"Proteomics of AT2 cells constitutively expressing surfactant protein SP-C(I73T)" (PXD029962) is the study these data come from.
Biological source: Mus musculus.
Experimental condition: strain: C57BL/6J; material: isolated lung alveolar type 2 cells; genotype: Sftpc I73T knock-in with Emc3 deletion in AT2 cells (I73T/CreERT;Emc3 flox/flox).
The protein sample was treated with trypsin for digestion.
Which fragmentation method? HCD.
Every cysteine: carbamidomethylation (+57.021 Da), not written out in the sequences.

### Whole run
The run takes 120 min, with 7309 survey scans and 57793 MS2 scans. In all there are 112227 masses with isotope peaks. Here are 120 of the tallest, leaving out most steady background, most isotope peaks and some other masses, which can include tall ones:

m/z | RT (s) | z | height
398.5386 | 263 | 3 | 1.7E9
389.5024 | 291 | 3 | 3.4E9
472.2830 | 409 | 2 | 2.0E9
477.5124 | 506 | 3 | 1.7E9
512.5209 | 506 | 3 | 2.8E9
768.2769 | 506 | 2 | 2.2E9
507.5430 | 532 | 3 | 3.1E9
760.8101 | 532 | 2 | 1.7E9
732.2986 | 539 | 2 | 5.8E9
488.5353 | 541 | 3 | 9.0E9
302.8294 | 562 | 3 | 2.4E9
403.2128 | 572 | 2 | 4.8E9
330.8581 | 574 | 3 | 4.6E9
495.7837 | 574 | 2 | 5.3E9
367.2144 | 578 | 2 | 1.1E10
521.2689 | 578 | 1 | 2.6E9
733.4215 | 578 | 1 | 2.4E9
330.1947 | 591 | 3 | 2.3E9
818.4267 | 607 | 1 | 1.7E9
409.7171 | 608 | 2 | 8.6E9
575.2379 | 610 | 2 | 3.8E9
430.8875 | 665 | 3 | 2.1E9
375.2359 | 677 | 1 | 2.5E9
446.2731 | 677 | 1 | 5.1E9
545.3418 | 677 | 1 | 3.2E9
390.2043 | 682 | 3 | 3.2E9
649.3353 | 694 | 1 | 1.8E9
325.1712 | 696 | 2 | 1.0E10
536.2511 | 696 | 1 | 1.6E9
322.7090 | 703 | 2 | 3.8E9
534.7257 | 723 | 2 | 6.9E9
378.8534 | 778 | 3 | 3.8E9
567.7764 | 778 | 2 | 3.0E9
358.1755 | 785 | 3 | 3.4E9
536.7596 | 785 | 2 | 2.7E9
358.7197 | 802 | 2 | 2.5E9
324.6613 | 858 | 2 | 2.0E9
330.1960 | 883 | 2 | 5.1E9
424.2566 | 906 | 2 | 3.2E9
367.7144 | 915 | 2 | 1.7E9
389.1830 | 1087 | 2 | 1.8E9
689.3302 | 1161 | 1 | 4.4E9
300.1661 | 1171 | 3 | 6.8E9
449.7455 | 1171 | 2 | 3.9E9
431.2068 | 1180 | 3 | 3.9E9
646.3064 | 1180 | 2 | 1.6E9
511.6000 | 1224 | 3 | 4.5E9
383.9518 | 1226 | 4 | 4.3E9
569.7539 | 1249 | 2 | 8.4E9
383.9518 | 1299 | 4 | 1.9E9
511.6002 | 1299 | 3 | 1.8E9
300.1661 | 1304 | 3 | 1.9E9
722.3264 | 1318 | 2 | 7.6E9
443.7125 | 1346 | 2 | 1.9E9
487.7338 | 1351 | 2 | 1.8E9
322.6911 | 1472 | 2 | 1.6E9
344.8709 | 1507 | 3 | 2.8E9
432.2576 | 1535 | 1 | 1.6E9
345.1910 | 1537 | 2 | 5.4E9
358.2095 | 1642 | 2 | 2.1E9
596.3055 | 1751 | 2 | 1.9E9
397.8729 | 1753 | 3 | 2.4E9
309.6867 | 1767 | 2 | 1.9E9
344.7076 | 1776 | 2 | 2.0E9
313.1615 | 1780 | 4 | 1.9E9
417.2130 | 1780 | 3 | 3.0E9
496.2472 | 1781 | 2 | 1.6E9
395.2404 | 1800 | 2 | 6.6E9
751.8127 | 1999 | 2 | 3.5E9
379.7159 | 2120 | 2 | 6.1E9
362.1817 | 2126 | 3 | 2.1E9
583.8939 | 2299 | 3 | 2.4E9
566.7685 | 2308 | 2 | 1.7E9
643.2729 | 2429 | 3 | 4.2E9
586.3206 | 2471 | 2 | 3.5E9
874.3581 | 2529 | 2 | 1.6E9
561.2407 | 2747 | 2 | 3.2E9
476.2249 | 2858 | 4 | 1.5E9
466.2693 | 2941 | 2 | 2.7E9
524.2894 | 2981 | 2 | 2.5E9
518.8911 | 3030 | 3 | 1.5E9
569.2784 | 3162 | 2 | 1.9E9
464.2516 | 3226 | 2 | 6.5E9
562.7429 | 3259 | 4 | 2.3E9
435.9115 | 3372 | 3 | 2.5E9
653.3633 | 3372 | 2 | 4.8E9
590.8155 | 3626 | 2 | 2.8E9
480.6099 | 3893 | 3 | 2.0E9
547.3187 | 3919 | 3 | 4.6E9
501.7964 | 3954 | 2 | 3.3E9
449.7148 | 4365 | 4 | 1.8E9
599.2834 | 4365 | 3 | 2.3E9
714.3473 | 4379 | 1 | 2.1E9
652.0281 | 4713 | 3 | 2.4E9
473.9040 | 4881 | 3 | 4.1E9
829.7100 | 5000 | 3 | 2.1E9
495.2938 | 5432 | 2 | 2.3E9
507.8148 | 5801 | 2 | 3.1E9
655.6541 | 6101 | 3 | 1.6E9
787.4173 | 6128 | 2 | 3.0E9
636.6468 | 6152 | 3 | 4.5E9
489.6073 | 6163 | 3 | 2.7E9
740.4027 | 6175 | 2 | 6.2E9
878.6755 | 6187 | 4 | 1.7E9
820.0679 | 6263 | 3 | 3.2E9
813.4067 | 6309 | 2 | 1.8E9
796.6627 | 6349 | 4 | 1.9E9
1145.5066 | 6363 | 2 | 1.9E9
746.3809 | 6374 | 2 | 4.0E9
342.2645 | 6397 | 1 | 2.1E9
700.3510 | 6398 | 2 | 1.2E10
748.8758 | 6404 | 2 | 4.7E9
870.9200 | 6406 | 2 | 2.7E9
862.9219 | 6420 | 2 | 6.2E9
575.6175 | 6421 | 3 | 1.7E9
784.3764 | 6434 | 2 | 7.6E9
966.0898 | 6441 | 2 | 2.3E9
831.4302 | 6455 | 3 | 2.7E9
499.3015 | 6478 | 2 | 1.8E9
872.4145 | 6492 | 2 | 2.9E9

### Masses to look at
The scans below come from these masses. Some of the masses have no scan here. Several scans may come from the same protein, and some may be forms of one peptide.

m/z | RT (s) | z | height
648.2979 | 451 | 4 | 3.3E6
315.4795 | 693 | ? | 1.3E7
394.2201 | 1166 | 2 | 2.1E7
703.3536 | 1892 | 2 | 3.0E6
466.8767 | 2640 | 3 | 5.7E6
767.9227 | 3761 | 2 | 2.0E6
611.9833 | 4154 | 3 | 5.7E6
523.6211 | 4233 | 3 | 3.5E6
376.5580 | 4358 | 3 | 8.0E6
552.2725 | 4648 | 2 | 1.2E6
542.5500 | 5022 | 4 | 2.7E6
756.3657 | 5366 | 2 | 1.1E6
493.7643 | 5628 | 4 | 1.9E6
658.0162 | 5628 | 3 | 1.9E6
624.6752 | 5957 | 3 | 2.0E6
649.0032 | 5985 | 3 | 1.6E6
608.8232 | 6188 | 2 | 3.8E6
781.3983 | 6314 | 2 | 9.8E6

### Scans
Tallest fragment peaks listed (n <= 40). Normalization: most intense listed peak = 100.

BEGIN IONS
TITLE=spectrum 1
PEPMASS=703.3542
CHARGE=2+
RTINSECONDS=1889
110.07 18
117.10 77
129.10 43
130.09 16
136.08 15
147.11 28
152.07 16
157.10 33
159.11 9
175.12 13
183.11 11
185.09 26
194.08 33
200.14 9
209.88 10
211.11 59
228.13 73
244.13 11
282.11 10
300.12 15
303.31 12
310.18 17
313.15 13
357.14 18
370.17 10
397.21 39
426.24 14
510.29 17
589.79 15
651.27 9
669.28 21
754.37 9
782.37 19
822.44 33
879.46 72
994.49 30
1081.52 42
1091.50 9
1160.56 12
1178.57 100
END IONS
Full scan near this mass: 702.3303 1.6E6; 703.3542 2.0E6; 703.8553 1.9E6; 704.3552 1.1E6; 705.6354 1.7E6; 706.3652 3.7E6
Rank 1: VQPSDGPSQISYK
Certainty: 99%
Annotated peaks: {"y1-H2O": 129.10, "y1-NH3": 130.09, "imm Y": 136.08, "y1": 147.11, "internal-PS-CO": 157.10, "internal-PS": 185.09, "a2": 200.14, "b2-NH3": 211.11, "b2": 228.13, "internal-PSD-H2O": 282.11, "internal-PSD": 300.12, "y2": 310.18, "internal-QPS": 313.15, "internal-PSDG": 357.14, "internal-GPSQ": 370.17, "y3": 397.21, "internal-PSQI": 426.24, "y4": 510.29, "y11²⁺": 589.79, "y7": 822.44, "y8": 879.46, "y9": 994.49, "y10": 1081.52, "y11-H2O": 1160.56, "y11": 1178.57}

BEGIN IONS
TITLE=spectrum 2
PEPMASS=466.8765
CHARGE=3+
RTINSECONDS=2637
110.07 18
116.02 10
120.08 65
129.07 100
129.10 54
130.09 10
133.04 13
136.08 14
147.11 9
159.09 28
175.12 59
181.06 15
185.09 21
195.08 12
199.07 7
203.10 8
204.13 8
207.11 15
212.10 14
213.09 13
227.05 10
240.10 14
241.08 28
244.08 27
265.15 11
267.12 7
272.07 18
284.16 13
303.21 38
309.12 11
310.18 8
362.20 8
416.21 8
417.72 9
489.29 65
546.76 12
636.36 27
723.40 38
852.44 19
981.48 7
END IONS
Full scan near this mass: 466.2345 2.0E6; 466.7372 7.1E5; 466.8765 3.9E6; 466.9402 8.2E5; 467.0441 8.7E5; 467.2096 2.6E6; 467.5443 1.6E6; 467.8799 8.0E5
Rank 1: ECQEESFWKR
Certainty: 99%
Annotated peaks: {"imm F": 120.08, "imm C(cam)": 133.04, "imm W": 159.09, "y1": 175.12, "b2-H2O": 272.07, "y2": 303.21, "y5²⁺": 362.20, "y6-H2O²⁺": 417.72, "y3": 489.29, "y8-NH3²⁺": 546.76, "y4": 636.36, "y5": 723.40, "y6": 852.44, "y7": 981.48}

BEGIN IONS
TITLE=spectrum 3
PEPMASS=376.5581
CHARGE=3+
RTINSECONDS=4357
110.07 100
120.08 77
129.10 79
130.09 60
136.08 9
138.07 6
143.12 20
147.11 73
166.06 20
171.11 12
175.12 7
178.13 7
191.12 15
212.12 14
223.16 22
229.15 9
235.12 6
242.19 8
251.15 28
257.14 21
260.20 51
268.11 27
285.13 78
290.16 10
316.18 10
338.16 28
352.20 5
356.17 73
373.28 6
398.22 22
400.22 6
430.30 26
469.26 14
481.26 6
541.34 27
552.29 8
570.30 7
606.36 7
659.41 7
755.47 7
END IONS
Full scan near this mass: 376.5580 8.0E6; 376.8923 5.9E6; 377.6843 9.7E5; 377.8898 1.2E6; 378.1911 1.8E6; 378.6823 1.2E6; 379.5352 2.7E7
Rank 1: AFHITQGLLK
Certainty: 99%
Annotated peaks: {"imm H": 110.07, "imm F": 120.08, "y1-H2O": 129.10, "y1-NH3": 130.09, "internal-GL-CO": 143.12, "y1": 147.11, "internal-GL": 171.11, "a2": 191.12, "internal-HI-CO": 223.16, "y2-H2O": 242.19, "internal-HI": 251.15, "internal-FH-CO": 257.14, "y2": 260.20, "internal-FH": 285.13, "b3-H2O": 338.16, "internal-HIT": 352.20, "b3": 356.17, "y3": 373.28, "internal-FHI": 398.22, "internal-ITQG": 400.22, "y4": 430.30, "b4": 469.26, "y5-NH3": 541.34, "b5-H2O": 552.29, "b5": 570.30, "y6": 659.41, "y7-NH3": 755.47}

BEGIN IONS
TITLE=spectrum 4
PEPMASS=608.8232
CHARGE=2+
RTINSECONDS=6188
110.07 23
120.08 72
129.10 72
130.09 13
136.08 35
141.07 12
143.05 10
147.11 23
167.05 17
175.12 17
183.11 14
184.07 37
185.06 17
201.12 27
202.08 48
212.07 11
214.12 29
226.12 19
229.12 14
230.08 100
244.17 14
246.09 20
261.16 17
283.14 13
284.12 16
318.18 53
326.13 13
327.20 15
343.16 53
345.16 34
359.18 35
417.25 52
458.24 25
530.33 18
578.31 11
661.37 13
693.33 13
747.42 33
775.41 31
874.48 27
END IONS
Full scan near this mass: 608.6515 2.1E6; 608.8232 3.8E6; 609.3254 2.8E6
Rank 1: NDIVNMLVGNK
Certainty: 99%
Annotated peaks: {"y1-H2O": 129.10, "y1-NH3": 130.09, "y1": 147.11, "internal-DI-CO": 201.12, "a2": 202.08, "b2-H2O": 212.07, "internal-VN": 214.12, "internal-DI": 229.12, "b2": 230.08, "internal-NM": 246.09, "y2": 261.16, "y3": 318.18, "b3-NH3": 326.13, "internal-IVN": 327.20, "b3": 343.16, "internal-VNM": 345.16, "internal-NML": 359.18, "y4": 417.25, "internal-IVNM": 458.24, "y5": 530.33, "y6": 661.37, "y7": 775.41, "y8": 874.48}

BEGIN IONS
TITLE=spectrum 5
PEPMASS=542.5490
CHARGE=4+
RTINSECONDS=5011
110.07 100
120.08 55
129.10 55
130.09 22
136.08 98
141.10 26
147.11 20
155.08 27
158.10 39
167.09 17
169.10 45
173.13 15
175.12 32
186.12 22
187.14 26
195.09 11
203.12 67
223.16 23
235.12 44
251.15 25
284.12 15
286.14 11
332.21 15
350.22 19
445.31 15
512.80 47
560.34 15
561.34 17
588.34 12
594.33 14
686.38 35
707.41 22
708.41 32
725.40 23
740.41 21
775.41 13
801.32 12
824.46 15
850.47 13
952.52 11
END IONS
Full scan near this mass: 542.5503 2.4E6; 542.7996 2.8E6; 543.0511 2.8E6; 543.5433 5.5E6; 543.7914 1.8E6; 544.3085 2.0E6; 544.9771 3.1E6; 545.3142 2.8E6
Rank 1: MVELGHPAIGPIQVHQEALK
Certainty: 90%
Annotated peaks: {"imm H": 110.07, "y1-H2O": 129.10, "y1-NH3": 130.09, "y1": 147.11, "a2": 203.12, "y5": 588.34, "y6": 725.40, "y7": 824.46, "y8": 952.52}

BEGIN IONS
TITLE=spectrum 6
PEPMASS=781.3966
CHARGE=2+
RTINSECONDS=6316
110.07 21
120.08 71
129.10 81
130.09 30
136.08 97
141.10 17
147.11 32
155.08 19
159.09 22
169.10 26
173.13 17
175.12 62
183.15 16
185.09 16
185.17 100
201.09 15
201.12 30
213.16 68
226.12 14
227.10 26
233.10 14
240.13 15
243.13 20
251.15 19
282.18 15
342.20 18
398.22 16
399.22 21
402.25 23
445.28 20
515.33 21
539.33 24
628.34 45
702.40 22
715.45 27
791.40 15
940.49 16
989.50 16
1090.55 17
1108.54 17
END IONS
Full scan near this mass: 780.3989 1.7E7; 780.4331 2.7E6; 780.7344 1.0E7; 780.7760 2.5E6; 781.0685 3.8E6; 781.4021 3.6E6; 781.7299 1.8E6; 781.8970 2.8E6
Rank 1: VLEMTADDLENALK
Certainty: 65%
Annotated peaks: {"y1-H2O": 129.10, "y1-NH3": 130.09, "y1": 147.11, "a2": 185.17, "b2": 213.16, "b3": 342.20, "y4": 445.28}

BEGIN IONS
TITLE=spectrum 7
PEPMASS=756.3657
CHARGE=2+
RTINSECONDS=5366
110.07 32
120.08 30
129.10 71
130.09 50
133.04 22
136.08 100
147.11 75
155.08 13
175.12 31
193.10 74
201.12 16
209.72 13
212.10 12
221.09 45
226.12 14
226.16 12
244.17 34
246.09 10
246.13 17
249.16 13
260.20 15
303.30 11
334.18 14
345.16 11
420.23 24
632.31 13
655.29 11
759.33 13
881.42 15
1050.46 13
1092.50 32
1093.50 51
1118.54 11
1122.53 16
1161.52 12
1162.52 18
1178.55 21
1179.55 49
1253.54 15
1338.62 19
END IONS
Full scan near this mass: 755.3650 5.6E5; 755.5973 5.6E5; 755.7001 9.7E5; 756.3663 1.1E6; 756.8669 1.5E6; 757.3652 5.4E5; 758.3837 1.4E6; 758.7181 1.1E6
Rank 1: GYLGPEQLPDCLK, carrying a sodium ion in place of a proton (+21.982 Da) at an undetermined site
Certainty: 90%
Annotated peaks: {"y1-H2O": 129.10, "y1-NH3": 130.09, "imm C(cam)": 133.04, "imm Y": 136.08, "y1": 147.11, "internal-GP": 155.08, "a2": 193.10, "b2": 221.09, "y2": 260.20, "b3": 334.18, "y3": 420.23, "y5": 632.31, "b10": 1092.50, "y10-NH3": 1161.52, "y10-NH3 13C": 1162.52, "y10": 1178.55}

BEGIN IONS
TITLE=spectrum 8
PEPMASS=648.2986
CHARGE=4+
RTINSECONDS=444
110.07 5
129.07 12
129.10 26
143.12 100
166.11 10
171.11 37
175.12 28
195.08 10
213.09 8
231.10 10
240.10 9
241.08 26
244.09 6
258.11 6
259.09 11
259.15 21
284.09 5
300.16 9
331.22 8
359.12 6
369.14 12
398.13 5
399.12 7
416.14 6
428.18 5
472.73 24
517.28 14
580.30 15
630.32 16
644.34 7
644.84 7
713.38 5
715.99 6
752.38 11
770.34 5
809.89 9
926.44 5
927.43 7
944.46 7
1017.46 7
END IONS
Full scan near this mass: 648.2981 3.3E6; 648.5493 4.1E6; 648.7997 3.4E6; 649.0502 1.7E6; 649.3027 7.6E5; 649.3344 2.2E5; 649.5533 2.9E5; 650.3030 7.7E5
Rank 1: AVEEQGDDQDSEKSKPAGSDGERR
Certainty: 90%
Annotated peaks: {"internal-AG": 129.07, "a2": 143.12, "y2²⁺": 166.11, "b2": 171.11, "y1": 175.12, "internal-EE-CO": 231.10, "internal-EQ-H2O": 240.10, "internal-EE-H2O": 241.08, "internal-DQ": 244.09, "internal-EQ": 258.11, "internal-EE": 259.09, "y4²⁺": 259.15, "b3": 300.16, "y2": 331.22, "internal-DDQ": 359.12, "internal-QGDD": 416.14, "internal-PAGSD": 428.18, "y9²⁺": 472.73, "y4": 517.28, "y11²⁺": 580.30, "y12²⁺": 644.34, "y12²⁺ 13C": 644.84, "y14²⁺": 752.38, "y15²⁺": 809.89, "y9-H2O": 926.44, "y9-NH3": 927.43, "y9": 944.46, "y19²⁺": 1017.46}

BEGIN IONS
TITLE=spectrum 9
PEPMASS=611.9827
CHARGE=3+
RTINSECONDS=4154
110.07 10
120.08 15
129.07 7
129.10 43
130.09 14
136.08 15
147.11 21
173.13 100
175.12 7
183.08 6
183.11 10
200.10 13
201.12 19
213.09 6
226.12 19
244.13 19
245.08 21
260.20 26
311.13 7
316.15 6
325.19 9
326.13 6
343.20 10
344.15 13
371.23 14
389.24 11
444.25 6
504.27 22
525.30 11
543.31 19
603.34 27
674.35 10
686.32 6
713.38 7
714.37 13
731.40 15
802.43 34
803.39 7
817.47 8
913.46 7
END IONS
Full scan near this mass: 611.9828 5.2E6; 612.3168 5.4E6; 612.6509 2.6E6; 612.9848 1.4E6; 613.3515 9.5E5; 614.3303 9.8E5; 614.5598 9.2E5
Rank 1: SLDKVMETQAQVDELK
Certainty: 99%
Annotated peaks: {"y1-H2O": 129.10, "y1-NH3": 130.09, "y1": 147.11, "a2": 173.13, "b2-H2O": 183.11, "internal-QA": 200.10, "b2": 201.12, "internal-DK": 244.13, "internal-DE": 245.08, "y2": 260.20, "b3": 316.15, "internal-VDE-H2O": 326.13, "internal-DKV": 343.20, "internal-VDE": 344.15, "y3-H2O": 371.23, "y3": 389.24, "b4": 444.25, "y4": 504.27, "b5-H2O": 525.30, "b5": 543.31, "y5": 603.34, "b6": 674.35, "y6-H2O": 713.38, "y6-NH3": 714.37, "y6": 731.40, "y7": 802.43, "b7": 803.39, "y8-NH3": 913.46}

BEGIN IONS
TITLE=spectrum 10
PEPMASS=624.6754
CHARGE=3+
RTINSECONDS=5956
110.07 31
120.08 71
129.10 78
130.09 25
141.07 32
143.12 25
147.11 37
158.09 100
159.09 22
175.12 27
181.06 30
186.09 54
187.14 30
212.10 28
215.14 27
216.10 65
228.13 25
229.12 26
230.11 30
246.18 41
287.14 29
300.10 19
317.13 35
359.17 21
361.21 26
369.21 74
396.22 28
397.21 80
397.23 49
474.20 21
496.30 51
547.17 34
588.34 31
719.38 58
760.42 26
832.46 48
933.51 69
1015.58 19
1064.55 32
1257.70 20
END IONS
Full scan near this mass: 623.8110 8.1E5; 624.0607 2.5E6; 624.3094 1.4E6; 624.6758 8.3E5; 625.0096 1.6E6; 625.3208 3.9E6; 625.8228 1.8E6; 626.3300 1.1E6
Rank 1: SQAVTQLEAAILQEKDK
Certainty: 90%
Annotated peaks: {"y1-H2O": 129.10, "y1-NH3": 130.09, "y1": 147.11, "b2": 216.10, "b3": 287.14, "y6": 760.42, "y9": 1015.58, "y11": 1257.70}

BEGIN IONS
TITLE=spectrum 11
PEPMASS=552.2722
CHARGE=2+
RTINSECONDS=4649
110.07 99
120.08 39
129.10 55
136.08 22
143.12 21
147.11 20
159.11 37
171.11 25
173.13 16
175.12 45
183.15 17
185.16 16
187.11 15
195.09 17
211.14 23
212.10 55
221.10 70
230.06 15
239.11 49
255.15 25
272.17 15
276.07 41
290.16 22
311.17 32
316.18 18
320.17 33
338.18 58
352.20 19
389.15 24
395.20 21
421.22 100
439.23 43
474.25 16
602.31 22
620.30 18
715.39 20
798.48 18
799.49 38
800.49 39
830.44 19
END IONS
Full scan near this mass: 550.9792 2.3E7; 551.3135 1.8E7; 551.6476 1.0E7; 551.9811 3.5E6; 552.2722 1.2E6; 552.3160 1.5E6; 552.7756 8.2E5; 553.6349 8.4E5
Rank 1: CDLLQAMPR
Certainty: 99%
Annotated peaks: {"y1": 175.12, "y2-NH3": 255.15, "y2": 272.17, "b2": 276.07, "b3": 389.15, "y4": 474.25, "y5": 602.31, "y6": 715.39}

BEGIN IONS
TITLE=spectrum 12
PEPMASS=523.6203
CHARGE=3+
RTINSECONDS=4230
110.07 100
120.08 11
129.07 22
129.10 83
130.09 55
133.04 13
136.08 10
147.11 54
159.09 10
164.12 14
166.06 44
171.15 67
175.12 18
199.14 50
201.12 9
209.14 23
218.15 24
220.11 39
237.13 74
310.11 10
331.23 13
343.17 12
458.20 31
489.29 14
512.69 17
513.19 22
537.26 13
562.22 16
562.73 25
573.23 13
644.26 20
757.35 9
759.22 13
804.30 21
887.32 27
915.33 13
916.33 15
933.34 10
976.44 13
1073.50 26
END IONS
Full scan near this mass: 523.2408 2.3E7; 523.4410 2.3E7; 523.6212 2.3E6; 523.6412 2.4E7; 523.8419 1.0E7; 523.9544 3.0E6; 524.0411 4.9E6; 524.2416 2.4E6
Rank 1: VVVVVPNEEDWKR
Certainty: 90%
Annotated peaks: {"imm W": 159.09, "a2": 171.15, "y1": 175.12, "b2": 199.14, "y3": 489.29, "y8²⁺": 537.26, "y7": 976.44, "y8": 1073.50}

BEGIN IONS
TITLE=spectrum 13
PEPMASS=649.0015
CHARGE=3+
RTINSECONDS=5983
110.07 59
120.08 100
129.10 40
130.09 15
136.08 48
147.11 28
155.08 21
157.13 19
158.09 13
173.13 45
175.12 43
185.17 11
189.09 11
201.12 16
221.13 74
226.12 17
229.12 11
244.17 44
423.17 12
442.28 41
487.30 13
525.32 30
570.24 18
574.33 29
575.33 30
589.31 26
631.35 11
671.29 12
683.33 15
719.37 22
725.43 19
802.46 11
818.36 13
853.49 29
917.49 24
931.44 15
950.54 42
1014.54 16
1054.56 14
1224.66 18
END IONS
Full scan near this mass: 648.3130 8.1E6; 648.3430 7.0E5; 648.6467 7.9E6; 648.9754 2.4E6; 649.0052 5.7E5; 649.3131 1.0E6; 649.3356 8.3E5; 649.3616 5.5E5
Rank 1: TFGNNHFLPGASLM[Oxidation]GPLR
Certainty: 90%
Annotated peaks: {"imm H": 110.07, "imm F": 120.08, "internal-PG": 155.08, "y1-NH3": 158.09, "internal-SL-CO": 173.13, "y1": 175.12, "internal-SL": 201.12, "a2": 221.13, "internal-PGA": 226.12, "internal-GNNH": 423.17, "y4": 442.28, "y5-CH4SO": 525.32, "y5": 589.31, "b6": 671.29, "y7-CH4SO": 725.43, "b7": 818.36, "y9-CH4SO": 853.49, "y9": 917.49, "b8": 931.44, "y10-CH4SO": 950.54, "y10": 1014.54}

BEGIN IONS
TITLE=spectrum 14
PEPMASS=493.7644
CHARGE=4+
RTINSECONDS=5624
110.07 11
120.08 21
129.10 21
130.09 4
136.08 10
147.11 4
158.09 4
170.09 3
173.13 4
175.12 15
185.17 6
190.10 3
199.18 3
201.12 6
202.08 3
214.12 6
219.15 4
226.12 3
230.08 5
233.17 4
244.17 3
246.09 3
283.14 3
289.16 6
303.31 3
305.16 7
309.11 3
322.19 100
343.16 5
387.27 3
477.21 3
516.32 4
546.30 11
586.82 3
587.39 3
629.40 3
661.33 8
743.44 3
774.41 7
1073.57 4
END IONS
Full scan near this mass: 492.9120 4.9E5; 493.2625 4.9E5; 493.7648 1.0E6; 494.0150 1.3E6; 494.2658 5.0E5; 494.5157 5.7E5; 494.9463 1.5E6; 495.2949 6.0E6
Against scan 4, the neutral mass is about 755.40 Da heavier. The peaks in common include that scan's b2 and b3. Moved by the same mass: that scan's y3 to 1073.57 (y9 here).
Rank 1: NDIVNMLVGNKIDKENR
Certainty: 99%
Annotated peaks: {"y1-NH3": 158.09, "y1": 175.12, "a2": 202.08, "b2": 230.08, "y2": 289.16, "b3": 343.16, "y4": 546.30, "y10²⁺": 586.82, "y5": 661.33, "y6": 774.41, "y9": 1073.57}

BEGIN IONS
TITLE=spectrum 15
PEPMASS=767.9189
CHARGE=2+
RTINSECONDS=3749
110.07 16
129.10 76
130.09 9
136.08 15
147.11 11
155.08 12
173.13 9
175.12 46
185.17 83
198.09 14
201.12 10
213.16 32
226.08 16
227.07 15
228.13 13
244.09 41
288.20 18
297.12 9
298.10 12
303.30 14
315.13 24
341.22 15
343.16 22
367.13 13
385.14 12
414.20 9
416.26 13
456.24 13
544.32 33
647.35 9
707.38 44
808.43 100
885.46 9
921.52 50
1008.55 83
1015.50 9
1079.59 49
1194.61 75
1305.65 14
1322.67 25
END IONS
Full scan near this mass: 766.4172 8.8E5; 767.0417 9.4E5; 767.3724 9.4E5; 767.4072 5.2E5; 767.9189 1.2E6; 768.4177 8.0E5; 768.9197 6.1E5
Rank 1: IVQDASLTYQQLR
Certainty: 99%
Annotated peaks: {"imm Y": 136.08, "internal-SL-CO": 173.13, "y1": 175.12, "a2": 185.17, "internal-SL": 201.12, "b2": 213.16, "internal-VQ": 228.13, "internal-QD": 244.09, "y2": 288.20, "internal-QDA": 315.13, "b3": 341.22, "internal-VQD": 343.16, "internal-VQDA": 414.20, "y3": 416.26, "b4": 456.24, "y4": 544.32, "y5": 707.38, "y6": 808.43, "y7": 921.52, "y8": 1008.55, "y9": 1079.59, "y10": 1194.61, "y11-NH3": 1305.65, "y11": 1322.67}

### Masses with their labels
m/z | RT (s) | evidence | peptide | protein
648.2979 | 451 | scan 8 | AVEEQGDDQDSEKSKPAGSDGERR | Hnrnpul2
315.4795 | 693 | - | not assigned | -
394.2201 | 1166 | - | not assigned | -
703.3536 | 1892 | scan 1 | VQPSDGPSQISYK | Evpl
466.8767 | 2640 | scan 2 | ECQEESFWKR | Ociad2
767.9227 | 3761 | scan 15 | IVQDASLTYQQLR | Evpl
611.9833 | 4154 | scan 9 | SLDKVMETQAQVDELK | Vamp7
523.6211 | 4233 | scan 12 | VVVVVPNEEDWKR | Hnrnpul2
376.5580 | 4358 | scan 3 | AFHITQGLLK | Pfas
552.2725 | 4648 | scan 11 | CDLLQAMPR | Dipk2a
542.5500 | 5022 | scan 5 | MVELGHPAIGPIQVHQEALK | Evpl
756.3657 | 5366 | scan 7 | GYLGPEQLPDCLK with a sodium ion in place of a proton (+21.982 Da) (unlocalised) | Mdh2
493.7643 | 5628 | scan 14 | NDIVNMLVGNKIDKENR | Rab18
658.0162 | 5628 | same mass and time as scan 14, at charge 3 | NDIVNMLVGNKIDKENR | Rab18
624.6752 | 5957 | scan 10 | SQAVTQLEAAILQEKDK | Evpl
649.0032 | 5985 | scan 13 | TFGNNHFLPGASLM[Oxidation]GPLR | Ugt1a6
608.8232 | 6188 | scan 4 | NDIVNMLVGNK | Rab18
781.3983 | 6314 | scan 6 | VLEMTADDLENALK (uncertain) | Ugt1a6 (or a close relative), if the peptide is right

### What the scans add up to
- Scans 1, 5, 10 and 15: 4 peptides of Envoplakin (Evpl, Q9D952). These scans cover residues 293-312, 744-756, 774-786 and 1636-1652 of its 2035 residues.
- Scans 4 and 14: 2 peptides of Ras-related protein Rab-18 (Rab18, P35293). These scans cover residues 113-129 of its 206 residues.
- Scans 8 and 12: 2 peptides of Heterogeneous nuclear ribonucleoprotein U-like protein 2 (Hnrnpul2, Q00PI9). These scans cover residues 173-196 and 557-569 of its 745 residues.